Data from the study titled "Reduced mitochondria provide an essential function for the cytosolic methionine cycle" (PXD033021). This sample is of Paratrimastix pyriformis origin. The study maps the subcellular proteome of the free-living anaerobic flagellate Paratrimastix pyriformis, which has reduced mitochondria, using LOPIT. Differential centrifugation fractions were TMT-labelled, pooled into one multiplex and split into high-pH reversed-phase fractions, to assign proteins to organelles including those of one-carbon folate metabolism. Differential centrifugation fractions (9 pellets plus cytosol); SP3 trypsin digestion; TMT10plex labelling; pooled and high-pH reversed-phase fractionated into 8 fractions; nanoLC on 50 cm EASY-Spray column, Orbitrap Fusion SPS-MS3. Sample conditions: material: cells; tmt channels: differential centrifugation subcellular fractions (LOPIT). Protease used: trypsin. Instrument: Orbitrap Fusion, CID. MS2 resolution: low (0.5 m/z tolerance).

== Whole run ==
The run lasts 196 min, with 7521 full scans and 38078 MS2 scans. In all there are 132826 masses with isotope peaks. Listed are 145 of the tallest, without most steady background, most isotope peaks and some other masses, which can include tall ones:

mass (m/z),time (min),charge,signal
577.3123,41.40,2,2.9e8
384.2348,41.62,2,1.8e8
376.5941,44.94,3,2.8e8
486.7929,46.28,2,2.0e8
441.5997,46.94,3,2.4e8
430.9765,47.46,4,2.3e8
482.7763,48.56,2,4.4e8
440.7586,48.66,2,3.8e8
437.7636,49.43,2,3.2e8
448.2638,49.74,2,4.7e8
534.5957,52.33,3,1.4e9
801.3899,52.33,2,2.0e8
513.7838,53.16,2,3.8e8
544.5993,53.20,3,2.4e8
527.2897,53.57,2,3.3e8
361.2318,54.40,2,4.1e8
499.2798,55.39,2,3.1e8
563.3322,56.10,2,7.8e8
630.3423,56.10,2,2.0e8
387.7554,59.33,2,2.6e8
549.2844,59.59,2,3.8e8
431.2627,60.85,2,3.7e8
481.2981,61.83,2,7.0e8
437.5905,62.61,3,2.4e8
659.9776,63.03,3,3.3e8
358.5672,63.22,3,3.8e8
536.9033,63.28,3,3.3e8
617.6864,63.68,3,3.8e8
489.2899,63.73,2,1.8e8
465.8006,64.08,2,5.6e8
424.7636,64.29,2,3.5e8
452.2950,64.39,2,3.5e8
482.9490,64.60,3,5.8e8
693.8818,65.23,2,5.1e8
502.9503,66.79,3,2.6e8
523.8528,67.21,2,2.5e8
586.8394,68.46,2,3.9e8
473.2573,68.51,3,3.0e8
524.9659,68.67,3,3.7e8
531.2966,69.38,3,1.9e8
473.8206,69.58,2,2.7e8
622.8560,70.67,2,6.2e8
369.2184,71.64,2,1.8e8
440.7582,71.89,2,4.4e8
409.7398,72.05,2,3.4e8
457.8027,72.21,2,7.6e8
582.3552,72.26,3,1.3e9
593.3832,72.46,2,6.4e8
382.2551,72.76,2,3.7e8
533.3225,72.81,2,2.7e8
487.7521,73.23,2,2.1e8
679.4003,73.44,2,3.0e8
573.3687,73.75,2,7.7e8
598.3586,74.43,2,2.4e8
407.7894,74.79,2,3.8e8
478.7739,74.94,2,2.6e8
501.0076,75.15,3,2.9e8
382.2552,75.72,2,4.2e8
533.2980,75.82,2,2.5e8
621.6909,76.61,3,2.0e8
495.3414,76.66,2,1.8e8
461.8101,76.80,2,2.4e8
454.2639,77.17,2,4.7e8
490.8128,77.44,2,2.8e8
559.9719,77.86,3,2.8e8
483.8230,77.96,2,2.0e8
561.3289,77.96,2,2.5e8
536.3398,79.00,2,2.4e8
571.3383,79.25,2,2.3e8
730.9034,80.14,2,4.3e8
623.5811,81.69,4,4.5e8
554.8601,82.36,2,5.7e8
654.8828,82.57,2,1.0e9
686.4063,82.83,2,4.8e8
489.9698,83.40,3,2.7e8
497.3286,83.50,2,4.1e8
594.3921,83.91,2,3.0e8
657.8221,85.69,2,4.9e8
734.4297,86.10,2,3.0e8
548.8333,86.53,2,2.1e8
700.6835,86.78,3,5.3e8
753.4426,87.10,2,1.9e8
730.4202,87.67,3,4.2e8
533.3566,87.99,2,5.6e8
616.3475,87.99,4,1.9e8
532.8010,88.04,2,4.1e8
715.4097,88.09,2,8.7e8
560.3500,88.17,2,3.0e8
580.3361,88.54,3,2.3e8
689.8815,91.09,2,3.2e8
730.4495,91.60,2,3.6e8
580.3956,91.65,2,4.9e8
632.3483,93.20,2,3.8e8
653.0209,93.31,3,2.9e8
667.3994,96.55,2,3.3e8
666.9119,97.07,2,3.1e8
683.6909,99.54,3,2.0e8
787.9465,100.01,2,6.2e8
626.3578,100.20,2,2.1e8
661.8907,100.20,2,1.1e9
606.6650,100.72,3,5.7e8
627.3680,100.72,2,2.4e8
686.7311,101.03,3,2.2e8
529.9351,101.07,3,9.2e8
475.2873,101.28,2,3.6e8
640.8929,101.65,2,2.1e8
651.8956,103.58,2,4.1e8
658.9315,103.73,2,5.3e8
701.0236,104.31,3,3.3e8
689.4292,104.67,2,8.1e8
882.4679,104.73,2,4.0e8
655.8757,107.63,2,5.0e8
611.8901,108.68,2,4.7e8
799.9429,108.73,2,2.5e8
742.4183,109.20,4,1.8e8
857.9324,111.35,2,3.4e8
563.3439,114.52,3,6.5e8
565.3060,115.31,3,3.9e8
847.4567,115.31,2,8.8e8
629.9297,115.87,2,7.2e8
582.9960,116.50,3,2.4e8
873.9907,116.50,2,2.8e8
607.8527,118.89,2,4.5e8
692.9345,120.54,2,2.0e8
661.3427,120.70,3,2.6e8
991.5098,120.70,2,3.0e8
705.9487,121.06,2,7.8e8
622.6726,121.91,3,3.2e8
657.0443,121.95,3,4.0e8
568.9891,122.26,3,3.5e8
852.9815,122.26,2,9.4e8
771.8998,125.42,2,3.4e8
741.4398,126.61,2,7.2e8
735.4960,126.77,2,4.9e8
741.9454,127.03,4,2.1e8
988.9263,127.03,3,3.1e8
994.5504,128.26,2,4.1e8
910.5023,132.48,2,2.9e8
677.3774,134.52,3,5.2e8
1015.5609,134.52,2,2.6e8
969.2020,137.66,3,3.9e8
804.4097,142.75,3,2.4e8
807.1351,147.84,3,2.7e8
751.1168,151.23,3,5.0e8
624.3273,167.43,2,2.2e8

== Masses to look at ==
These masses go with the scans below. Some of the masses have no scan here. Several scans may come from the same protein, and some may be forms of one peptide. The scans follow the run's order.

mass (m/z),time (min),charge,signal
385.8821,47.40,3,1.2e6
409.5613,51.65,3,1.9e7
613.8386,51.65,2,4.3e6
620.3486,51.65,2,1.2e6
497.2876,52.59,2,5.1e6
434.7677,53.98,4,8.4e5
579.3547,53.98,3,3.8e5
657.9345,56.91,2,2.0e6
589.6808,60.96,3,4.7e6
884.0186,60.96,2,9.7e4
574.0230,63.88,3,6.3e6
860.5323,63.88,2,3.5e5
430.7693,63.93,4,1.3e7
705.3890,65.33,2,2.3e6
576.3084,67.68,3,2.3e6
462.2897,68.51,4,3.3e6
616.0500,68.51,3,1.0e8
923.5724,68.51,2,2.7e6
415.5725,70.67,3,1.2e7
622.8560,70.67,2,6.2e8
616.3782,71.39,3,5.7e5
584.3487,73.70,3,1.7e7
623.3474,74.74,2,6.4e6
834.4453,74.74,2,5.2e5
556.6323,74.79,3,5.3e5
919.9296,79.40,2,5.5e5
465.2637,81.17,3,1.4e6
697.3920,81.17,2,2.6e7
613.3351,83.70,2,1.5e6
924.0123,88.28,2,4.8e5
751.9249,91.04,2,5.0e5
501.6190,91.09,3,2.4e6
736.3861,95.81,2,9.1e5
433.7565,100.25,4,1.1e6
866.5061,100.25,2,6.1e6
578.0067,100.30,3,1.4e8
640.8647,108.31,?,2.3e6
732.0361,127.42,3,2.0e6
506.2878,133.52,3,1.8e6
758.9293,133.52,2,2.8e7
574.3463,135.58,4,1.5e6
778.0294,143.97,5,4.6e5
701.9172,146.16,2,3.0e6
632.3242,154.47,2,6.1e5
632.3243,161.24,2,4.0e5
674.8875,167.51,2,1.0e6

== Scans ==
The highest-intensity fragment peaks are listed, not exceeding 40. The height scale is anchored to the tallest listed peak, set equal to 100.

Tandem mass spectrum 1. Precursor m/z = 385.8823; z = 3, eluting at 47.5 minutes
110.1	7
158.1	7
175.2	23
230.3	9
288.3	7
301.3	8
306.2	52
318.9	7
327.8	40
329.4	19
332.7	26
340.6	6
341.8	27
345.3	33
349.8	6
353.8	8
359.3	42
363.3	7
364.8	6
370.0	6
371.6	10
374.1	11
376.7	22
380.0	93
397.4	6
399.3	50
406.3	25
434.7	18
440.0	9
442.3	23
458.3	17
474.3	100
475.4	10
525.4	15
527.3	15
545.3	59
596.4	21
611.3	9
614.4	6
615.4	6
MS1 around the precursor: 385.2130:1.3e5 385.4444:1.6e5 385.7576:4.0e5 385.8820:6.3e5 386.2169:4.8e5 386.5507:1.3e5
Fragment ions:
y1 +R 175.2
y2 +I 288.3
y3 +A 359.3
y4 +D 474.3
y5 +H 611.3
y5++ 306.2
y6++ +S 349.8
y7++ +L 406.3
b1 +(+229.16)-D 345.3
b2 +L 458.3
b3 +S 545.3
b4++ +H 341.8
b5++ +D 399.3
b6++ +A 434.7
y1-NH3 158.1
y7-H2O++ 397.4
b3-H2O 527.3
b4-H2O++ 332.7
prec-H2O+++ 380.0
imm. H 110.1
y4 isotope 475.4
Best candidate: (+229.16)-DLSHDAIR
Probability correct: 99%
Source protein: Ribosomal protein L28 (PAPYR_7201, A0ABQ8UG46)

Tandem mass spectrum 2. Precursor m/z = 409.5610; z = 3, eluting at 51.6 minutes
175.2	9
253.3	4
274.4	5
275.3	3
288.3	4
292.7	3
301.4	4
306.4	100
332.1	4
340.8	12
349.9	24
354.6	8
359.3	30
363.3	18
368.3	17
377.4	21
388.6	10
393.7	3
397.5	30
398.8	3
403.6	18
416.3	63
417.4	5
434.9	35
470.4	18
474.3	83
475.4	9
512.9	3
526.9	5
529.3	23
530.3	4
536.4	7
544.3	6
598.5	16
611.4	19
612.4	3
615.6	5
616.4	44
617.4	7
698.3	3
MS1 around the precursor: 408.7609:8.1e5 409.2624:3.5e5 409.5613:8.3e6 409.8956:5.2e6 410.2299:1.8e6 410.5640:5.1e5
Relative to scan 1, this peptide measures about 71.04 Da heavier. Shared peaks include that scan's y1, y2, y3, y4, y5, y5++ and y6++. Shifted by that mass, divided by the ion's charge: scan 1's b1 to 416.3 (b2 here), b2 to 529.3 (b3 here), b3 to 616.4 (b4 here), b4++ to 377.4 (b5++ here), b5++ to 434.9 (b6++ here).
Fragment ions:
y1 +R 175.2
y2 +I 288.3
y3 +A 359.3
y4 +D 474.3
y5 +H 611.4
y5++ 306.4
y6 +S 698.3
y6++ 349.9
b2 +(+229.16)-AD 416.3
b3 +L 529.3
b4 +S 616.4
b5++ +H 377.4
b6++ +D 434.9
b7++ +A 470.4
b8++ +I 526.9
y6-H2O++ 340.8
b5-H2O++ 368.3
prec-H2O+++ 403.6
b2 isotope 417.4
y4 isotope 475.4
b3 isotope 530.3
y5 isotope 612.4
b4 isotope 617.4
Best candidate: (+229.16)-ADLSHDAIR
Probability correct: 99%
Source protein: Ribosomal protein L28 (PAPYR_7201, A0ABQ8UG46)

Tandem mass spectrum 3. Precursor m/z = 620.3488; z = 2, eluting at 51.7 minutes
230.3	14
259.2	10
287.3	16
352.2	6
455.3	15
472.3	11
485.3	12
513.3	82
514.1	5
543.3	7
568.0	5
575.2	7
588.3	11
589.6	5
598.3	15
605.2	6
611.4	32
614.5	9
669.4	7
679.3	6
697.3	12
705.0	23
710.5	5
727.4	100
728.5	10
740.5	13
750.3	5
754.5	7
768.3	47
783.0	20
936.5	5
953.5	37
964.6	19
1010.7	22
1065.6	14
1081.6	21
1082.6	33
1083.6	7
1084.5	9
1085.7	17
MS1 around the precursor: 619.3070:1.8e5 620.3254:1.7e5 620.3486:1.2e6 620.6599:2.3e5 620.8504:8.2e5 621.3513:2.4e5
Fragment ions:
y4 472.3
y5 +A 543.3
y7 +PS 727.4
y9 +PE 953.5
b1 +(+229.16)-G 287.3
b3 +PE 513.3
b5 +PS 697.3
b6 +A 768.3
b8 +PV 964.6
b9 +T 1065.6
y4-NH3 455.3
y7-NH3 710.5
b5-H2O 679.3
b6-H2O 750.3
a1 259.2
a3 485.3
a5 669.4
a6 740.5
prec-H2O++ 611.4
b3 isotope 514.1
y7 isotope 728.5
Best candidate: (+229.16)-GPEPSAPVTR
Probability correct: 99%
Source protein: Uncharacterized protein (PAPYR_7329, A0ABQ8UD91)

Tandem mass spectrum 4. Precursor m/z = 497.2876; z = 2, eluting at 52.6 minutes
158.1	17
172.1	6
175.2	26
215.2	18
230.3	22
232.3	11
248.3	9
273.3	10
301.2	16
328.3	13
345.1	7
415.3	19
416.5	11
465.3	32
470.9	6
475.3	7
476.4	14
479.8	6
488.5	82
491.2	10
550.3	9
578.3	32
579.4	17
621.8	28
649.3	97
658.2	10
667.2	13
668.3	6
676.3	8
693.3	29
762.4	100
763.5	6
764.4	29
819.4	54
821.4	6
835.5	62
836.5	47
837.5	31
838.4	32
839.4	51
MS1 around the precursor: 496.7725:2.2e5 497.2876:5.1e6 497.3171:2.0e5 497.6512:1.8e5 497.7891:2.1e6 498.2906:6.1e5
Fragment ions:
y1 +R 175.2
y2 +G 232.3
y3 +I 345.1
y5 +YA 579.4
y6 +N 693.3
b1 +(+229.16)-A 301.2
b2 +N 415.3
b3 +Y 578.3
b4 +A 649.3
b5 +I 762.4
b6 +G 819.4
y1-NH3 158.1
y2-NH3 215.2
y3-NH3 328.3
y6-NH3 676.3
a1 273.3
a3 550.3
prec-H2O++ 488.5
b5 isotope 763.5
Best candidate: (+229.16)-ANYAIGR
Probability correct: 99%
Source protein: Vacuolar proton pump subunit B (PAPYR_10012, A0ABQ8U8N5)

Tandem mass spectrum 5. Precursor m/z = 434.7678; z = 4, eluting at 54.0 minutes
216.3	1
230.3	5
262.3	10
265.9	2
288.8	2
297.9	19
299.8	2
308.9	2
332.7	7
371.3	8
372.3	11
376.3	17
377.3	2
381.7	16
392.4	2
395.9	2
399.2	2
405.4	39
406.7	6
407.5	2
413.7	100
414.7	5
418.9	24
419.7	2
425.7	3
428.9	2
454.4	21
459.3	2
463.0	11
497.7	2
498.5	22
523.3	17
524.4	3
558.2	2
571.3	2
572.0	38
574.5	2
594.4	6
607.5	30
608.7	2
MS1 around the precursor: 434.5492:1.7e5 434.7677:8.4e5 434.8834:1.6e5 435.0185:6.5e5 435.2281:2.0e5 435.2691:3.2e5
Fragment ions:
y1 +K(+229.16) 376.3
y2 +M(+15.99) 523.3
y2++ 262.3
y3 +A 594.4
y3++ 297.9
y4++ +F 371.3
y5++ +A 406.7
b3++ +(+229.16)-K(+229.16)HT 413.7
b4++ +V 463.0
b5++ +A 498.5
b6++ +F 572.0
b6+++ 381.7
b7++ +A 607.5
b7+++ 405.4
y1 isotope 377.3
y2 isotope 524.4
Best candidate: (+229.16)-K(+229.16)HTVAFAM(+15.99)K(+229.16)
Probability correct: 99%
Source protein: Ribosomal protein L28 (PAPYR_7201, A0ABQ8UG46)

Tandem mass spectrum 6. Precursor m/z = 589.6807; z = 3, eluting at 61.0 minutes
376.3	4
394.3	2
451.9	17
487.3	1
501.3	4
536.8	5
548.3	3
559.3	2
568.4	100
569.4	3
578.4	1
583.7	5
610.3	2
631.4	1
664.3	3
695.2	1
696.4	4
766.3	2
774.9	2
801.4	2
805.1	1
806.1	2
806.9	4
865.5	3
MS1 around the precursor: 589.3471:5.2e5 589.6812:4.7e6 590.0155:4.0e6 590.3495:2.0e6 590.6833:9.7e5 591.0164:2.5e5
Fragment ions:
y1 +K(+229.16) 376.3
y3 +GD 548.3
y5 +AM(+15.99) 766.3
y6 +V 865.5
b4++ 451.9
b5++ +V 501.3
b6++ +A 536.8
b9++ +M(+15.99)GD 696.4
prec-H2O+++ 583.7
Best candidate: (+229.16)-K(+229.16)TVDVAM(+15.99)GDK(+229.16)
Probability correct: 99%
Source protein: Ribosomal protein L28 (PAPYR_7201, A0ABQ8UG46)

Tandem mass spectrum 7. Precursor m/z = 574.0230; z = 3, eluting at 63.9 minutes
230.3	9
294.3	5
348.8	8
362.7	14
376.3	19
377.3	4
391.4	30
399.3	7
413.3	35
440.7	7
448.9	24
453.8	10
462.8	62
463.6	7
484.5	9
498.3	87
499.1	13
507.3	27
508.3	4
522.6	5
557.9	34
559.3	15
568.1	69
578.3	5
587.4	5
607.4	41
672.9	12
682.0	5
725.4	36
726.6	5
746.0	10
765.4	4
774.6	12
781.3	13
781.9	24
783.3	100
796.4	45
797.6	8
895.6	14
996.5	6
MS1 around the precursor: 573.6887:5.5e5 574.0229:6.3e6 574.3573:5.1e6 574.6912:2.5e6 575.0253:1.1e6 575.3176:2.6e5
Relative to scan 5, this peptide measures about 15.99 Da lighter. Shared peaks include that scan's b3++, b4++, b5++, b7++ and y1. Moved by the same mass: that scan's y2 to 507.3, y3 to 578.3.
Fragment ions:
y1 +K(+229.16) 376.3
y2 +M 507.3
y3 +A 578.3
y4 +F 725.4
y5 +A 796.4
y6 +V 895.6
y7 +T 996.5
b1 +(+229.16)-K(+229.16) 587.4
b1++ 294.3
b3++ +HT 413.3
b4++ +V 462.8
b5++ +A 498.3
b7++ +FA 607.4
b8++ +M 672.9
b4-H2O++ 453.8
prec-H2O+++ 568.1
y1 isotope 377.3
y2 isotope 508.3
y4 isotope 726.6
Best candidate: (+229.16)-K(+229.16)HTVAFAMK(+229.16)
Probability correct: 99%
Source protein: Ribosomal protein L28 (PAPYR_7201, A0ABQ8UG46)

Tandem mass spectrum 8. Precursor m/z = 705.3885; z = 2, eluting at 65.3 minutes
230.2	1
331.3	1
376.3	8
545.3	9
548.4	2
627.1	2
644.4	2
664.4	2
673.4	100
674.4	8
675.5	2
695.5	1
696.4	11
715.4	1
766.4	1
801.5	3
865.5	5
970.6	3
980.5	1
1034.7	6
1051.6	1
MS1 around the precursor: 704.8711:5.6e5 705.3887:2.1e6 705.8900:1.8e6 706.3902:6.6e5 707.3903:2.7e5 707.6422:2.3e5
Against scan 6, this peptide measures about 357.26 Da lighter. Recurring here: scan 6's y1, y3 and y6.
Fragment ions:
y1 +K(+229.16) 376.3
y3 +GD 548.4
y6 +VAM(+15.99) 865.5
b3 +(+229.16)-TVD 545.3
b4 +V 644.4
b5 +A 715.4
b8 +M(+15.99)GD 1034.7
prec-H2O++ 696.4
Best candidate: (+229.16)-TVDVAM(+15.99)GDK(+229.16)
Probability correct: 99%
Source protein: Ribosomal protein L28 (PAPYR_7201, A0ABQ8UG46)

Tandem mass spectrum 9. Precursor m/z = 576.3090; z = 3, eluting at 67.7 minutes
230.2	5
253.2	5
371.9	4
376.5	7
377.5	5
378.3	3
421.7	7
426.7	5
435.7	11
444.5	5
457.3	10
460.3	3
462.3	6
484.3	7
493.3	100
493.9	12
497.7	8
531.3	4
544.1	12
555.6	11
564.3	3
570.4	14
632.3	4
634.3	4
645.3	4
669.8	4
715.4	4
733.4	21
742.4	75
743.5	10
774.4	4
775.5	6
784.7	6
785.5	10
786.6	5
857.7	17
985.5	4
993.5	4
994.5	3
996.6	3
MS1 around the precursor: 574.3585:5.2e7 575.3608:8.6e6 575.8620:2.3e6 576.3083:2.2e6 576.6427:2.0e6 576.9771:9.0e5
Fragment ions:
y4 460.3
y5 +A 531.3
y6 +N 645.3
y7 +P 742.4
y7++ 371.9
y8 +D 857.7
y9++ +H 497.7
b2 +(+229.16)-TL 444.5
b4 +MG 632.3
b5 +T 733.4
b6++ +H 435.7
b7 +D 985.5
b7++ 493.3
b11++ 669.8
b5-H2O 715.4
prec-H2O+++ 570.4
y7 isotope 743.5
Best candidate: (+229.16)-TLMGTHDPNAALTR
Probability correct: 99%
Source protein: Vacuolar membrane protease (PAPYR_10129, A0ABQ8U994)

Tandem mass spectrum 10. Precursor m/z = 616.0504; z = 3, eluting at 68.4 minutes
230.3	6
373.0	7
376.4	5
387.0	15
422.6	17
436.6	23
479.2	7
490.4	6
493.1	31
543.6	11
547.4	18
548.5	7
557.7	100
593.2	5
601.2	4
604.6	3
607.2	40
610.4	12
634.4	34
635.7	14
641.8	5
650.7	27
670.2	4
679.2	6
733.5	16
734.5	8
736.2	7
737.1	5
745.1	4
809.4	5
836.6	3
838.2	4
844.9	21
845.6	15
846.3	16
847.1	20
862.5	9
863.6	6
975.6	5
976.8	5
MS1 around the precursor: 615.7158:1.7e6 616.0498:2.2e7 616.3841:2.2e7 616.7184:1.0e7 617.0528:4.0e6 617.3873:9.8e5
Fragment ions:
y1 +K(+229.16) 376.4
y2 +N 490.4
y3 +G 547.4
y4 +S 634.4
y5 +V 733.5
y6 +E 862.5
y7 +L 975.6
b3++ +(+229.16)-K(+229.16)GQ 387.0
b4++ +V 436.6
b5++ +L 493.1
b6++ +E 557.7
b7++ +V 607.2
b8++ +S 650.7
b9++ +G 679.2
b10++ +N 736.2
prec-H2O+++ 610.4
y3 isotope 548.5
y5 isotope 734.5
y6 isotope 863.6
Best candidate: (+229.16)-K(+229.16)GQVLEVSGNK(+229.16)
Probability correct: 99%
Source protein: Vacuolar proton pump subunit B (PAPYR_10012, A0ABQ8U8N5)

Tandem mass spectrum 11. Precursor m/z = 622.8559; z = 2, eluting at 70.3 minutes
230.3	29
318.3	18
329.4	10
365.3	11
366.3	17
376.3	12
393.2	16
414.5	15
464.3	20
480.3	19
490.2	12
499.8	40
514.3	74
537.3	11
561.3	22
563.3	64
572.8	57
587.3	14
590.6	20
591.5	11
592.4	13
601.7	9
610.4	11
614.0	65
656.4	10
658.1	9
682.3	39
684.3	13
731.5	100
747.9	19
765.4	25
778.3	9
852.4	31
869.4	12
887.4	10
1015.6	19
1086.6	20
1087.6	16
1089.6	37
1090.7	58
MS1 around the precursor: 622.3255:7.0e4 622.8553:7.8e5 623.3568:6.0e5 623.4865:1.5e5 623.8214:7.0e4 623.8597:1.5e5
Fragment ions:
y1 +K(+229.16) 376.3
y2 +N 490.2
y3 +A 561.3
y5 +GF 765.4
y6 +S 852.4
b1 +(+229.16)-Y 393.2
b2 +S 480.3
b3 +G 537.3
b4 +F 684.3
b6 +AN 869.4
a1 365.3
a4 656.4
prec-H2O++ 614.0
Best candidate: (+229.16)-YSGFANK(+229.16)
Probability correct: 99%
Source protein: Ribosomal protein L28 (PAPYR_7201, A0ABQ8UG46)

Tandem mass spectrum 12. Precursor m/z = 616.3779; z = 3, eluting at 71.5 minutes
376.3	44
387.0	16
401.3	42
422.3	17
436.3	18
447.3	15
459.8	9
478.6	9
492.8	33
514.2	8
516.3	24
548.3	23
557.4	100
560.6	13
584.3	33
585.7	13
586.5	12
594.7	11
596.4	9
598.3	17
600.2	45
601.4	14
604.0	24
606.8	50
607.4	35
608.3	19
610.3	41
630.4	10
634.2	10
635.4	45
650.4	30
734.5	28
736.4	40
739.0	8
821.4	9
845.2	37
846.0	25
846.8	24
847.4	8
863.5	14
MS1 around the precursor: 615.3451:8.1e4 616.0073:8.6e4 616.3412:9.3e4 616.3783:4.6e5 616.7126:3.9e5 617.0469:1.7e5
Relative to scan 10, this peptide measures about 0.98 Da heavier. The peaks in common include that scan's b3++, b4++, b5++, b6++, b7++, b8++, b10++ and y1.
Fragment ions:
y1 +K(+229.16) 376.3
y3 +GN(+0.98) 548.3
y4 +S 635.4
y5 +V 734.5
y6 +E 863.5
b3++ +(+229.16)-K(+229.16)GQ 387.0
b4++ +V 436.3
b5++ +L 492.8
b6++ +E 557.4
b7++ +V 606.8
b8++ +S 650.4
b10++ +GN(+0.98) 736.4
prec-H2O+++ 610.3
Best candidate: (+229.16)-K(+229.16)GQVLEVSGN(+0.98)K(+229.16)
Probability correct: 98%
Source protein: Vacuolar proton pump subunit B (PAPYR_10012, A0ABQ8U8N5)

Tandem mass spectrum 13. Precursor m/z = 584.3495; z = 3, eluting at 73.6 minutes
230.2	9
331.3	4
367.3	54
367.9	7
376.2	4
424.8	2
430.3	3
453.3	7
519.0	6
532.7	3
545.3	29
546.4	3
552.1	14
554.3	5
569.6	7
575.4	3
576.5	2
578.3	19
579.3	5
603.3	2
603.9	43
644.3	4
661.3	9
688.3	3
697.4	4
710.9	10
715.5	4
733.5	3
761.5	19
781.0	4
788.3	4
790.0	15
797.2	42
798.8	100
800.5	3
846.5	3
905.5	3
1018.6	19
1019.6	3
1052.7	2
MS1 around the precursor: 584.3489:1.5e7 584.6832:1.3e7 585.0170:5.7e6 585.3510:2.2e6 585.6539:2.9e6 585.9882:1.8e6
Against scan 8, this peptide measures about 341.26 Da heavier. The peaks in common include scan 8's b3, b4, b5 and y1.
Fragment ions:
y1 +K(+229.16) 376.2
y2 +K(+229.16) 733.5
y2++ 367.3
y3++ +D 424.8
y4 +G 905.5
y4++ 453.3
y5++ +M 519.0
y6++ +A 554.3
y7++ +V 603.9
y8++ +D 661.3
y9++ +V 710.9
b1 +(+229.16)-T 331.3
b2 +V 430.3
b3 +D 545.3
b4 +V 644.3
b5 +A 715.5
b6 +M 846.5
b8 +GD 1018.6
b9++ +K(+229.16) 688.3
b5-H2O 697.4
prec-H2O+++ 578.3
b3 isotope 546.4
b8 isotope 1019.6
Best candidate: (+229.16)-TVDVAMGDK(+229.16)K(+229.16)
Probability correct: 99%
Source protein: Ribosomal protein L28 (PAPYR_7201, A0ABQ8UG46)

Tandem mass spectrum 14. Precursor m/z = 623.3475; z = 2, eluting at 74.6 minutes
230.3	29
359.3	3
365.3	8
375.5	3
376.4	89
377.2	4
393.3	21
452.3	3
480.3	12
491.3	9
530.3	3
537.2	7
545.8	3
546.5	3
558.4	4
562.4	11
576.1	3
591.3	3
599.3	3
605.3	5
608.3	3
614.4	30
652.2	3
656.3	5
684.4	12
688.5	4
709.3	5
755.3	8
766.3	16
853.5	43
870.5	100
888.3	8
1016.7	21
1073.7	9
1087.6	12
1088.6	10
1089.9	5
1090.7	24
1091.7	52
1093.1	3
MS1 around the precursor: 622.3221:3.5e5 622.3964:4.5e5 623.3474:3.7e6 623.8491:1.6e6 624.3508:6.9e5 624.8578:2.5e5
Against scan 11, the neutral mass is about 0.98 Da heavier. The peaks in common include that scan's b1, b2, b3, b4 and y1.
Fragment ions:
y1 +K(+229.16) 376.4
y2 +N(+0.98) 491.3
y3 +A 562.4
y4 +F 709.3
y5 +G 766.3
y6 +S 853.5
b1 +(+229.16)-Y 393.3
b2 +S 480.3
b3 +G 537.2
b4 +F 684.4
b5 +A 755.3
b6 +N(+0.98) 870.5
y1-NH3 359.3
a1 365.3
a2 452.3
a4 656.3
prec-H2O++ 614.4
y1 isotope 377.2
Best candidate: (+229.16)-YSGFAN(+0.98)K(+229.16)
Probability correct: 99%
Source protein: Ribosomal protein L28 (PAPYR_7201, A0ABQ8UG46)

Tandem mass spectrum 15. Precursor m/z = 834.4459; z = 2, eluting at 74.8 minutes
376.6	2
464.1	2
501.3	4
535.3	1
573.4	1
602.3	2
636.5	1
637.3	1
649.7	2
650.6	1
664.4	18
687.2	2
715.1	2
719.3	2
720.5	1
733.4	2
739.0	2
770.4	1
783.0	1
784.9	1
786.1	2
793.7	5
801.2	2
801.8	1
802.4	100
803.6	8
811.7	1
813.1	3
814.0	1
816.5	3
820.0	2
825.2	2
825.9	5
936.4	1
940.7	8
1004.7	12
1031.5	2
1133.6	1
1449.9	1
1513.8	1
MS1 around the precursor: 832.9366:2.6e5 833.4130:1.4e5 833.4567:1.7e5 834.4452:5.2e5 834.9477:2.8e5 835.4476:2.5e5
Fragment ions:
y7 1004.7
b4 664.4
Best candidate: (+229.16)-FSAEPGNVM(+15.99)NK(+229.16)
Probability correct: 99%
Source protein: Ribosomal protein L28 (PAPYR_7201, A0ABQ8UG46)

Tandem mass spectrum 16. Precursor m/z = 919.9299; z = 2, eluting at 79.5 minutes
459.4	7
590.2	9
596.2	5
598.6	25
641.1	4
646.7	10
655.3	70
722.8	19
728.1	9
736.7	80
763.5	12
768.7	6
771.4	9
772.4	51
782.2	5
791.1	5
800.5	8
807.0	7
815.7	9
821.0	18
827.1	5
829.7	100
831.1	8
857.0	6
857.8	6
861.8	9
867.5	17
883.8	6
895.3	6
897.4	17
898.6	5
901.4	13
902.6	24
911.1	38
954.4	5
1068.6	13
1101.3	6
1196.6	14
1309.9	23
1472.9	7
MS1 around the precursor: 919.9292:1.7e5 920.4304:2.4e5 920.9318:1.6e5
Fragment ions:
y6 771.4
b2 +(+229.16)-ND 459.4
b3 +H 596.2
b6 +GDV 867.5
b8 +SN 1068.6
b9 +Q 1196.6
b10 +L 1309.9
b10++ 655.3
b11 +Y 1472.9
b11++ 736.7
b12++ +A 772.4
b13++ +N 829.7
prec-H2O++ 911.1
Best candidate: (+229.16)-NDHGDVSNQLYANY
Probability correct: 99%
Source protein: Vacuolar proton pump subunit B (PAPYR_10012, A0ABQ8U8N5)

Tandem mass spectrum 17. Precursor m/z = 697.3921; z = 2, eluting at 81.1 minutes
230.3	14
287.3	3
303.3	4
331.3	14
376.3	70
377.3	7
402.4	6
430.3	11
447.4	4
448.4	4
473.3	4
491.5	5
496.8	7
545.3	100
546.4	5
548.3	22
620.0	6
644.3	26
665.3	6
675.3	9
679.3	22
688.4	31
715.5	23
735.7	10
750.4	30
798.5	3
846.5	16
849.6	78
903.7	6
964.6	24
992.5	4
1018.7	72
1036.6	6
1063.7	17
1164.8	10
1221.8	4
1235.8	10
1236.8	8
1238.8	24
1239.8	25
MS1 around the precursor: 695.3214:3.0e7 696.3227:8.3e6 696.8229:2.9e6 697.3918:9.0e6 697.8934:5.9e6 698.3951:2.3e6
Compared with scan 8, the neutral mass is about 15.99 Da lighter. Shared peaks include that scan's b3, b4, b5, y1 and y3. Shifted by that mass: scan 8's b8 to 1018.7, y6 to 849.6.
Fragment ions:
y1 +K(+229.16) 376.3
y2 +D 491.5
y3 +G 548.3
y4 +M 679.3
y5 +A 750.4
y6 +V 849.6
y7 +D 964.6
y8 +V 1063.7
b1 +(+229.16)-T 331.3
b2 +V 430.3
b3 +D 545.3
b4 +V 644.3
b5 +A 715.5
b6 +M 846.5
b7 +G 903.7
b8 +D 1018.7
y2-H2O 473.3
a1 303.3
a2 402.4
prec-H2O++ 688.4
y1 isotope 377.3
b3 isotope 546.4
Best candidate: (+229.16)-TVDVAMGDK(+229.16)
Probability correct: 99%
Source protein: Ribosomal protein L28 (PAPYR_7201, A0ABQ8UG46)

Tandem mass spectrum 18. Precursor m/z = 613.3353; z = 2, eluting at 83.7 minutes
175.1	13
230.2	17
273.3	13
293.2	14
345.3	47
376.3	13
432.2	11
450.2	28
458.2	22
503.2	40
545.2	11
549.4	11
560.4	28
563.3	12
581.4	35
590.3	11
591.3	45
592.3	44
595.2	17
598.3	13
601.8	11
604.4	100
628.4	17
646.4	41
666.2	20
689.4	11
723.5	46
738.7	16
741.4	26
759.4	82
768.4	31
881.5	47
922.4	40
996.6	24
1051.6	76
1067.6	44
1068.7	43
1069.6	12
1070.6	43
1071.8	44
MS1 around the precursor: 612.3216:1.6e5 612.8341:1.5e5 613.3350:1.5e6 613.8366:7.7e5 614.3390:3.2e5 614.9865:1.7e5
Fragment ions:
y1 +R 175.1
y6 768.4
y7 +L 881.5
b1 +(+229.16)-D 345.3
b2 +L 458.2
b3 +S 545.2
b4 +T 646.4
b5 +I 759.4
b6 +Y 922.4
b7 +E 1051.6
y3-NH3 450.2
y4-NH3 563.3
y7-H2O++ 432.2
b4-H2O 628.4
b5-H2O 741.4
prec-H2O++ 604.4
Best candidate: (+229.16)-DLSTIYER
Probability correct: 99%
Source protein: Vacuolar proton pump subunit B (PAPYR_10012, A0ABQ8U8N5)

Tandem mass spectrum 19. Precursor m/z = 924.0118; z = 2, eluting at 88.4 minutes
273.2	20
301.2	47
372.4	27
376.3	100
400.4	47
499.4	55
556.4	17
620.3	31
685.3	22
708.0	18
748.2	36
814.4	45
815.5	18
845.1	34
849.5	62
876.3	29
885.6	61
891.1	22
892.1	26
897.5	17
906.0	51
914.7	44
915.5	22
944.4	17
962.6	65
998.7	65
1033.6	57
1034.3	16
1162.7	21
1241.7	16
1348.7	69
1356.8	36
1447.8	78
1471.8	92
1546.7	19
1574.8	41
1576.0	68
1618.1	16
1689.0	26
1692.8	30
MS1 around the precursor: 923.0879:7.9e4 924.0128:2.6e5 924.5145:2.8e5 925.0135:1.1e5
Fragment ions:
y1 +K(+229.16) 376.3
y3 +ED 620.3
y4 +Q 748.2
y5 +T 849.5
y6 +L 962.6
y7 +A 1033.6
y8 +E 1162.7
y10 +GE 1348.7
y11 +V 1447.8
y12 +V 1546.7
b1 +(+229.16)-A 301.2
b2 +V 400.4
b3 +V 499.4
b4 +G 556.4
b5 +E 685.3
b6 +E 814.4
b7 +A 885.6
b8 +L 998.7
b11 +TQE 1356.8
b12 +D 1471.8
a1 273.2
a2 372.4
prec-H2O++ 914.7
b6 isotope 815.5
Best candidate: (+229.16)-AVVGEEALTQEDK(+229.16)
Probability correct: 99%
Source protein: Vacuolar proton pump subunit B (PAPYR_10012, A0ABQ8U8N5)

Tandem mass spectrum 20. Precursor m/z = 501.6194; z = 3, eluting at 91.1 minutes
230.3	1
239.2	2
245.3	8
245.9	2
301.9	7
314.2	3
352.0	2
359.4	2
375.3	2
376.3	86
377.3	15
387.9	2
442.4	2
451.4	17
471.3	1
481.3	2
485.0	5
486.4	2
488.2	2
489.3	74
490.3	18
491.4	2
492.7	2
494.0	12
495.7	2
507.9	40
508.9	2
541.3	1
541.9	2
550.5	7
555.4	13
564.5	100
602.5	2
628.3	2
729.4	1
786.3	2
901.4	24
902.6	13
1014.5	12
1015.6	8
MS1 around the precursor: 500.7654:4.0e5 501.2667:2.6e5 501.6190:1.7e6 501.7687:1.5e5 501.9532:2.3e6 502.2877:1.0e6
Fragment ions:
y1 +K(+229.16) 376.3
y2 +L 489.3
y2++ 245.3
y3 +I 602.5
y3++ 301.9
b2 +TH 239.2
b4 +LE 481.3
b5 +F 628.3
b6 +T 729.4
b8 +GD 901.4
b8++ 451.4
b9 +I 1014.5
b9++ 507.9
b10++ +L 564.5
b10-H2O++ 555.4
prec-H2O+++ 495.7
y1 isotope 377.3
y2 isotope 490.3
b9 isotope 1015.6
Best candidate: THLEFTGDILK(+229.16)
Probability correct: 99%
Source protein: Vacuolar proton pump subunit B (PAPYR_10012, A0ABQ8U8N5)

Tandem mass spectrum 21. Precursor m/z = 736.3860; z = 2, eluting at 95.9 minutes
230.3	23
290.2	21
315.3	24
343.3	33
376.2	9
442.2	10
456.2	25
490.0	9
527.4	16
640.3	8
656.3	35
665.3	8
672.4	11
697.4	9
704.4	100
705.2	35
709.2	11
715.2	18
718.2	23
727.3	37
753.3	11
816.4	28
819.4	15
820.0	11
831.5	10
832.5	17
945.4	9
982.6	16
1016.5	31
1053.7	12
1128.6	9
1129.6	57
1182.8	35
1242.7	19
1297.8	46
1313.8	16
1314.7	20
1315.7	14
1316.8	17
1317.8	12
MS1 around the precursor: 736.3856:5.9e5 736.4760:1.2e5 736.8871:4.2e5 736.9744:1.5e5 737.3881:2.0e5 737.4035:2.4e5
Fragment ions:
y2 +DR 290.2
y4 +AQ(+0.98) 490.0
y6 +YY 816.4
y7 +E 945.4
y8 +A 1016.5
y9 +I 1129.6
b1 +(+229.16)-I 343.3
b2 +I 456.2
b3 +A 527.4
b4 +E 656.3
b5 +Y 819.4
b6 +Y 982.6
b7 +A 1053.7
b8 +Q(+0.98) 1182.8
b9 +D 1297.8
a1 315.3
prec-H2O++ 727.3
Best candidate: (+229.16)-IIAEYYAQ(+0.98)DR
Probability correct: 99%
Source protein: Vacuolar proton pump subunit B (PAPYR_10012, A0ABQ8U8N5)

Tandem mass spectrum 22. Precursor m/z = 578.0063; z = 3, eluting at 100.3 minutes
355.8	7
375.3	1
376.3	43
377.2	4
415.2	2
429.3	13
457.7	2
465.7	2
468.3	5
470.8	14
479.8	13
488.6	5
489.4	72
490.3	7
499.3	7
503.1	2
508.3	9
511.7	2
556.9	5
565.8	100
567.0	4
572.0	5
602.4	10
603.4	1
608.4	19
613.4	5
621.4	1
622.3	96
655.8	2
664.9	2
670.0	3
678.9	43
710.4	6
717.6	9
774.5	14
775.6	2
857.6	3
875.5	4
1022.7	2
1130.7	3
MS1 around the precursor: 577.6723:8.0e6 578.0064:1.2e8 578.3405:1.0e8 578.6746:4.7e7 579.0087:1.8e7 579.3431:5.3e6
Relative to scan 20, the neutral mass is about 229.16 Da heavier. The peaks in common include scan 20's y1, y2 and y3. Moved by the same mass, divided by the ion's charge: that scan's b2 to 468.3, b4 to 710.4, b8 to 1130.7, b8++ to 565.8, b9++ to 622.3.
Fragment ions:
y1 +K(+229.16) 376.3
y2 +L 489.4
y3 +I 602.4
y4 +D 717.6
y5 +G 774.5
y6 +T 875.5
y7 +F 1022.7
y7++ 511.7
b2 +(+229.16)-TH 468.3
b4 +LE 710.4
b4++ 355.8
b6++ +FT 479.8
b7++ +G 508.3
b8 +D 1130.7
b8++ 565.8
b9++ +I 622.3
b10++ +L 678.9
b6-H2O++ 470.8
b7-H2O++ 499.3
b8-H2O++ 556.9
b9-H2O++ 613.4
b10-H2O++ 670.0
b5++ or y6-H2O++ 429.3
prec-H2O+++ 572.0
y1 isotope 377.2
y2 isotope 490.3
y3 isotope 603.4
y5 isotope 775.6
Best candidate: (+229.16)-THLEFTGDILK(+229.16)
Probability correct: 99%
Source protein: Vacuolar proton pump subunit B (PAPYR_10012, A0ABQ8U8N5)

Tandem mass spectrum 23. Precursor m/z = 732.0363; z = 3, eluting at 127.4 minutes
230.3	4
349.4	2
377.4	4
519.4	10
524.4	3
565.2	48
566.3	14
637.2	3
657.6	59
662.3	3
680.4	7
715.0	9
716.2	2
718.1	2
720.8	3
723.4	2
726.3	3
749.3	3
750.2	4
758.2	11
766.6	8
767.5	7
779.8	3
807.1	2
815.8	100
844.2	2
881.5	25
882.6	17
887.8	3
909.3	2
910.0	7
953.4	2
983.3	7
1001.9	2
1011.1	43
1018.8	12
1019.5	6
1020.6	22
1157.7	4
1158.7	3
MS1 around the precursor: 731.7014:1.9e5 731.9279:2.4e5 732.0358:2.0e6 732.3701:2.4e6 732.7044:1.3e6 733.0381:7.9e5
Fragment ions:
y5 565.2
y6 +N(+0.98) 680.4
y7++ +K(+229.16) 519.4
y9++ +FE 657.6
y10++ +D 715.0
y11++ +E 779.8
b1 +(+229.16)-F 377.4
b2 +F 524.4
b4 +LE 766.6
b5 +D 881.5
b7 +FE 1157.7
b8++ +K(+229.16) 758.2
b9++ +N(+0.98) 815.8
b10++ +G 844.2
b11++ +S 887.8
b12++ +M 953.4
y6-H2O 662.3
y7-H2O 1019.5
y7-NH3 1020.6
a1 349.4
prec-H2O+++ 726.3
y5 isotope 566.3
b5 isotope 882.6
b7 isotope 1158.7
Best candidate: (+229.16)-FFLEDFEK(+229.16)N(+0.98)GSMDR
Probability correct: 98%
Source protein: Vacuolar proton pump subunit B (PAPYR_10012, A0ABQ8U8N5)

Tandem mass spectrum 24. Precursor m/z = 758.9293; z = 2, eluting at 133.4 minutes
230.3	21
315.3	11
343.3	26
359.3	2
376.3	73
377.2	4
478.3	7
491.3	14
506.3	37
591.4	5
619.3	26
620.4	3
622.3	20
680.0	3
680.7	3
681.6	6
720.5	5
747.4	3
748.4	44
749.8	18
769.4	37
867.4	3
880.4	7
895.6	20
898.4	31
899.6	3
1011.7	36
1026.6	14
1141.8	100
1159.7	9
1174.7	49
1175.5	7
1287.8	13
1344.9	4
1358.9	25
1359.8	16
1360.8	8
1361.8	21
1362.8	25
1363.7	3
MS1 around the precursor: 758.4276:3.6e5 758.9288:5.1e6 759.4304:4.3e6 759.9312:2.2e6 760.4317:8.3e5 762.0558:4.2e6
Fragment ions:
y1 +K(+229.16) 376.3
y2 +D 491.3
y3 +M 622.3
y4 +F 769.4
y5 +E 898.4
y6 +L 1011.7
y7 +Y 1174.7
b1 +(+229.16)-L 343.3
b2 +Y 506.3
b3 +L 619.3
b4 +E 748.4
b5 +F 895.6
b6 +M 1026.6
b7 +D 1141.8
y1-NH3 359.3
y5-H2O 880.4
a1 315.3
a2 478.3
a3 591.4
a4 720.5
prec-H2O++ 749.8
y1 isotope 377.2
b3 isotope 620.4
y5 isotope 899.6
y7 isotope 1175.5
Best candidate: (+229.16)-LYLEFMDK(+229.16)
Probability correct: 99%
Source protein: Vacuolar proton pump subunit B (PAPYR_10012, A0ABQ8U8N5)

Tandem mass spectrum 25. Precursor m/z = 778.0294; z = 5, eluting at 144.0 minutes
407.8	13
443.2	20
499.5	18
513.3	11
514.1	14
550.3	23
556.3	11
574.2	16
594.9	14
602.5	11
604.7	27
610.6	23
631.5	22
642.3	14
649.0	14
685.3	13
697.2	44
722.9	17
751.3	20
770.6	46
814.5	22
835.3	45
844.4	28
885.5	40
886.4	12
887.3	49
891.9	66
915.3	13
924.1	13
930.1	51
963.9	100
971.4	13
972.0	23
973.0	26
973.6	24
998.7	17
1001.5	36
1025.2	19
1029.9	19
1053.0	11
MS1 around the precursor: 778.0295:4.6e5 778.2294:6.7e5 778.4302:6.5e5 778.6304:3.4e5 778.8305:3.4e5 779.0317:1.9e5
Compared with scan 19, this peptide measures about 2039.10 Da heavier. The peaks in common include that scan's b3, b4, b5, b6, b7 and b8.
Fragment ions:
y2 +HK(+229.16) 513.3
y3 +E 642.3
y5++ +K(+229.16)F 574.2
y6++ +D 631.5
y7++ +M 697.2
y8++ +F 770.6
y9++ +E 835.3
y10++ +L 891.9
y11++ +Y 973.0
y12++ +L 1029.9
y14+++ +DK(+229.16) 844.4
y15+++ +E 887.3
y16+++ +Q 930.1
y17+++ +T 963.9
y18+++ +L 1001.5
y19+++ +A 1025.2
b3 +(+229.16)-AVV 499.5
b4 +G 556.3
b5 +E 685.3
b6 +E 814.5
b7 +A 885.5
b8 +L 998.7
b13++ 915.3
b14++ +L 972.0
b15++ +Y 1053.0
b7 isotope 886.4
Best candidate: (+229.16)-AVVGEEALTQEDK(+229.16)LYLEFMDK(+229.16)FEHK(+229.16)
Probability correct: 99%
Source protein: Vacuolar proton pump subunit B (PAPYR_10012, A0ABQ8U8N5)

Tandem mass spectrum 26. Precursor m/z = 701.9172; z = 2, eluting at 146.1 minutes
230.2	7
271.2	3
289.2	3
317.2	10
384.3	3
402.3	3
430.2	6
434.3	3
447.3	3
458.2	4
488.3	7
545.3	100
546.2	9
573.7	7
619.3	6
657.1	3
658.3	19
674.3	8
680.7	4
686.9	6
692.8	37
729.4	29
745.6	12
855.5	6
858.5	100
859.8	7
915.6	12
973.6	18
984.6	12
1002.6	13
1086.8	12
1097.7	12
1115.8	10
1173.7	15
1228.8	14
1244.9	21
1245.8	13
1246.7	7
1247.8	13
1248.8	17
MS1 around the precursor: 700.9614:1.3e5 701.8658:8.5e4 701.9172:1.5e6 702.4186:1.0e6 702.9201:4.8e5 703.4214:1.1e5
Fragment ions:
y4 488.3
y5 +W 674.3
y6 +A 745.6
y7 +L 858.5
y8 +D 973.6
y9 +L 1086.8
b1 +(+229.16)-S 317.2
b2 +L 430.2
b3 +D 545.3
b4 +L 658.3
b5 +A 729.4
b6 +W 915.6
b7 +S 1002.6
b8 +L 1115.8
b9 +L 1228.8
y2-NH3 271.2
y3-NH3 384.3
b7-H2O 984.6
b8-H2O 1097.7
a1 289.2
a2 402.3
prec-H2O++ 692.8
b3 isotope 546.2
Best candidate: (+229.16)-SLDLAWSLLR
Probability correct: 99%
Source protein: Vacuolar proton pump subunit B (PAPYR_10012, A0ABQ8U8N5)

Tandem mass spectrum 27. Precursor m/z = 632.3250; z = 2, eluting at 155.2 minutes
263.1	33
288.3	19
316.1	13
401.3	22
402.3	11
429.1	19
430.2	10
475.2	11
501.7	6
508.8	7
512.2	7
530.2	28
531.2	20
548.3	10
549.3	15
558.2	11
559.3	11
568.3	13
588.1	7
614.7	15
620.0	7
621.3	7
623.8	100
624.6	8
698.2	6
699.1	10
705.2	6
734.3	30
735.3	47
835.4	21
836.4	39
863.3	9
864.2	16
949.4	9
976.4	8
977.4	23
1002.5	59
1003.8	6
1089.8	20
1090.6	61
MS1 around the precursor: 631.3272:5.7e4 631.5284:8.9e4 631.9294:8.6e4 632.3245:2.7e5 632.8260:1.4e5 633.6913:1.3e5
Fragment ions:
y2 +LR 288.3
y3 +I 401.3
y4 +M(+15.99) 548.3
y5 +W 734.3
y6 +T 835.4
y7++ +L 475.2
y9++ +AD 568.3
b3 +(+42.01)-SAD 316.1
b4 +L 429.1
b5 +T 530.2
b7 +WM(+15.99) 863.3
b8 +I 976.4
b5-H2O 512.2
b6-H2O 698.2
prec-H2O++ 623.8
Best candidate: (+42.01)-SADLTWM(+15.99)ILR
Probability correct: 99%
Source protein: Ribosomal protein L28 (PAPYR_7201, A0ABQ8UG46)

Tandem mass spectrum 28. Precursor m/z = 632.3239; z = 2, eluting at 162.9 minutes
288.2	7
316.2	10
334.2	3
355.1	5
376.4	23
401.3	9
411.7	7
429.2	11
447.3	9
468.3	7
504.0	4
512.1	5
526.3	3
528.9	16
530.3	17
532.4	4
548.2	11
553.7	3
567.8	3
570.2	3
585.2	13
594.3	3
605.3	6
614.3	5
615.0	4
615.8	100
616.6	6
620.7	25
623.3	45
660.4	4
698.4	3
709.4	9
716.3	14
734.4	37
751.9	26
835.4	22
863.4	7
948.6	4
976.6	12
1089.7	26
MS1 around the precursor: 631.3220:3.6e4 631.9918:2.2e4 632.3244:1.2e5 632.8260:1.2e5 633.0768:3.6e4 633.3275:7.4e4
The same precursor as scan 27, but 8 min later. The peaks in common include scan 27's b4, b5, b7, b8, y3, y4, y5 and y6.
Fragment ions:
y3 +ILR 401.3
y4 +M(+15.99) 548.2
y5 +W 734.4
y6 +T 835.4
y7 +L 948.6
y8++ +D 532.4
y9++ +A 567.8
b3 +(+42.01)-SAD 316.2
b4 +L 429.2
b5 +T 530.3
b6 +W 716.3
b7 +M(+15.99) 863.4
b8 +I 976.6
b9 +L 1089.7
b5-H2O 512.1
b6-H2O 698.4
prec-H2O++ 623.3
Best candidate: (+42.01)-SADLTWM(+15.99)ILR
Probability correct: 99%
Source protein: Ribosomal protein L28 (PAPYR_7201, A0ABQ8UG46)

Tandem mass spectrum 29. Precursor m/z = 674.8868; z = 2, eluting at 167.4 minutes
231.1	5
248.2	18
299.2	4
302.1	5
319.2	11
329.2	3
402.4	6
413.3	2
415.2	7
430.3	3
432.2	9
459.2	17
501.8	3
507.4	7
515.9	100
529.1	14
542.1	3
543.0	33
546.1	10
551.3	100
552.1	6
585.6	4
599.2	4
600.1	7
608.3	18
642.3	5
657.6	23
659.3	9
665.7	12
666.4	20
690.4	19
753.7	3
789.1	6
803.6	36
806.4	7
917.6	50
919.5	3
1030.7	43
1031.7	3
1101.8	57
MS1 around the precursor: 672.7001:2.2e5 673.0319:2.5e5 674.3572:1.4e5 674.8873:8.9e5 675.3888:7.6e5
Fragment ions:
y2 +ND 248.2
y3 +A 319.2
y4 +L 432.2
y5 +N 546.1
y6 +L 659.3
y7 +F 806.4
y8 +L 919.5
b1 +(+229.16)-V 329.2
b2 +T 430.3
b4 +LF 690.4
b5 +L 803.6
b6 +N 917.6
b7 +L 1030.7
b8 +A 1101.8
y2-NH3 231.1
y3-NH3 302.1
y4-NH3 415.2
y6-NH3 642.3
b2-NH3 413.3
a2 402.4
prec-H2O++ 665.7
b7 isotope 1031.7
Best candidate: (+229.16)-VTLFLNLAND
Probability correct: 99%
Source protein: Vacuolar proton pump subunit B (PAPYR_10012, A0ABQ8U8N5)

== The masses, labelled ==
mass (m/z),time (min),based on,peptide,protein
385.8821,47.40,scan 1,(+229.16)-DLSHDAIR,Ribosomal protein L28 (A0ABQ8UG46)
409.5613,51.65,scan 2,(+229.16)-ADLSHDAIR,Ribosomal protein L28 (A0ABQ8UG46)
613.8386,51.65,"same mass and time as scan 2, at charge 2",(+229.16)-ADLSHDAIR,Ribosomal protein L28 (A0ABQ8UG46)
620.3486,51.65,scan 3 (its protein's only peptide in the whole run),(+229.16)-GPEPSAPVTR,Uncharacterized protein (A0ABQ8UD91) (rests on one peptide)
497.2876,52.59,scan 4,(+229.16)-ANYAIGR,Vacuolar proton pump subunit B (A0ABQ8U8N5)
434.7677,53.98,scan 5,(+229.16)-K(+229.16)HTVAFAM(+15.99)K(+229.16),Ribosomal protein L28 (A0ABQ8UG46)
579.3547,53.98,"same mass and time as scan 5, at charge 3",(+229.16)-K(+229.16)HTVAFAM(+15.99)K(+229.16),Ribosomal protein L28 (A0ABQ8UG46)
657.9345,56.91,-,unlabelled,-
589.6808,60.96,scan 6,(+229.16)-K(+229.16)TVDVAM(+15.99)GDK(+229.16),Ribosomal protein L28 (A0ABQ8UG46)
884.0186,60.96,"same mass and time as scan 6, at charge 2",(+229.16)-K(+229.16)TVDVAM(+15.99)GDK(+229.16),Ribosomal protein L28 (A0ABQ8UG46)
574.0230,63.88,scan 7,(+229.16)-K(+229.16)HTVAFAMK(+229.16),Ribosomal protein L28 (A0ABQ8UG46)
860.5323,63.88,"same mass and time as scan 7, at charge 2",(+229.16)-K(+229.16)HTVAFAMK(+229.16),Ribosomal protein L28 (A0ABQ8UG46)
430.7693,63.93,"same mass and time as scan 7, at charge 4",(+229.16)-K(+229.16)HTVAFAMK(+229.16),Ribosomal protein L28 (A0ABQ8UG46)
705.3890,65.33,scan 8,(+229.16)-TVDVAM(+15.99)GDK(+229.16),Ribosomal protein L28 (A0ABQ8UG46)
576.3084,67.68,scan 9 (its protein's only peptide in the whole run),(+229.16)-TLMGTHDPNAALTR,Vacuolar membrane protease (A0ABQ8U994) (rests on one peptide)
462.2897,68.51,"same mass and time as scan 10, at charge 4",(+229.16)-K(+229.16)GQVLEVSGNK(+229.16),Vacuolar proton pump subunit B (A0ABQ8U8N5)
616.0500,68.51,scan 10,(+229.16)-K(+229.16)GQVLEVSGNK(+229.16),Vacuolar proton pump subunit B (A0ABQ8U8N5)
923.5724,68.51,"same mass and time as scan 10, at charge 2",(+229.16)-K(+229.16)GQVLEVSGNK(+229.16),Vacuolar proton pump subunit B (A0ABQ8U8N5)
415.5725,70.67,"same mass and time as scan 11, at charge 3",(+229.16)-YSGFANK(+229.16),Ribosomal protein L28 (A0ABQ8UG46)
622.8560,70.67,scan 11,(+229.16)-YSGFANK(+229.16),Ribosomal protein L28 (A0ABQ8UG46)
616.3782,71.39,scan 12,(+229.16)-K(+229.16)GQVLEVSGN(+0.98)K(+229.16),Vacuolar proton pump subunit B (A0ABQ8U8N5)
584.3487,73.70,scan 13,(+229.16)-TVDVAMGDK(+229.16)K(+229.16),Ribosomal protein L28 (A0ABQ8UG46)
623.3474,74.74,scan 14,(+229.16)-YSGFAN(+0.98)K(+229.16),Ribosomal protein L28 (A0ABQ8UG46)
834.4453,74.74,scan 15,(+229.16)-FSAEPGNVM(+15.99)NK(+229.16),Ribosomal protein L28 (A0ABQ8UG46)
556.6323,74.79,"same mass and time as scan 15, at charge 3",(+229.16)-FSAEPGNVM(+15.99)NK(+229.16),Ribosomal protein L28 (A0ABQ8UG46)
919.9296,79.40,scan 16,(+229.16)-NDHGDVSNQLYANY,Vacuolar proton pump subunit B (A0ABQ8U8N5)
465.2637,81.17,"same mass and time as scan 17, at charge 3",(+229.16)-TVDVAMGDK(+229.16),Ribosomal protein L28 (A0ABQ8UG46)
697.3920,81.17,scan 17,(+229.16)-TVDVAMGDK(+229.16),Ribosomal protein L28 (A0ABQ8UG46)
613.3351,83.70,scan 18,(+229.16)-DLSTIYER,Vacuolar proton pump subunit B (A0ABQ8U8N5)
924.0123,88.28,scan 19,(+229.16)-AVVGEEALTQEDK(+229.16),Vacuolar proton pump subunit B (A0ABQ8U8N5)
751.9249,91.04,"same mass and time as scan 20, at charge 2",THLEFTGDILK(+229.16),Vacuolar proton pump subunit B (A0ABQ8U8N5)
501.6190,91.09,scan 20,THLEFTGDILK(+229.16),Vacuolar proton pump subunit B (A0ABQ8U8N5)
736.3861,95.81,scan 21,(+229.16)-IIAEYYAQ(+0.98)DR,Vacuolar proton pump subunit B (A0ABQ8U8N5)
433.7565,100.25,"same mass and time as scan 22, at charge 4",(+229.16)-THLEFTGDILK(+229.16),Vacuolar proton pump subunit B (A0ABQ8U8N5)
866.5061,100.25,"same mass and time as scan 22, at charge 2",(+229.16)-THLEFTGDILK(+229.16),Vacuolar proton pump subunit B (A0ABQ8U8N5)
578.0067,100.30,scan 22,(+229.16)-THLEFTGDILK(+229.16),Vacuolar proton pump subunit B (A0ABQ8U8N5)
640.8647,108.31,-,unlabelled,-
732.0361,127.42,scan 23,(+229.16)-FFLEDFEK(+229.16)N(+0.98)GSMDR,Vacuolar proton pump subunit B (A0ABQ8U8N5)
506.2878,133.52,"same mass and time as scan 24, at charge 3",(+229.16)-LYLEFMDK(+229.16),Vacuolar proton pump subunit B (A0ABQ8U8N5)
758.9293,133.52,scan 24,(+229.16)-LYLEFMDK(+229.16),Vacuolar proton pump subunit B (A0ABQ8U8N5)
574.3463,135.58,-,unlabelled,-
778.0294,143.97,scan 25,(+229.16)-AVVGEEALTQEDK(+229.16)LYLEFMDK(+229.16)FEHK(+229.16),Vacuolar proton pump subunit B (A0ABQ8U8N5)
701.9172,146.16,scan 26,(+229.16)-SLDLAWSLLR,Vacuolar proton pump subunit B (A0ABQ8U8N5)
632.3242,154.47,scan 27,(+42.01)-SADLTWM(+15.99)ILR,Ribosomal protein L28 (A0ABQ8UG46)
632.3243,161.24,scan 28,(+42.01)-SADLTWM(+15.99)ILR,Ribosomal protein L28 (A0ABQ8UG46)
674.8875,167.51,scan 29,(+229.16)-VTLFLNLAND,Vacuolar proton pump subunit B (A0ABQ8U8N5)

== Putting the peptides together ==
- Scans 1, 2, 5, 6, 7, 8, 11, 13, 14, 15, 17, 27 and 28: 9 peptides of Ribosomal protein L28 (PAPYR_7201, A0ABQ8UG46). These scans cover residues 2-11, 25-35, 40-66 and 105-113 of its 130 residues.
- Scans 4, 10, 12, 16, 18, 19, 20, 21, 22, 23, 24, 25, 26 and 29: 12 peptides of Vacuolar proton pump subunit B (PAPYR_10012, A0ABQ8U8N5). These scans cover residues 41-51, 68-78, 200-223, 287-294, 370-387, 394-418, 433-442 and 456-465 of its 470 residues.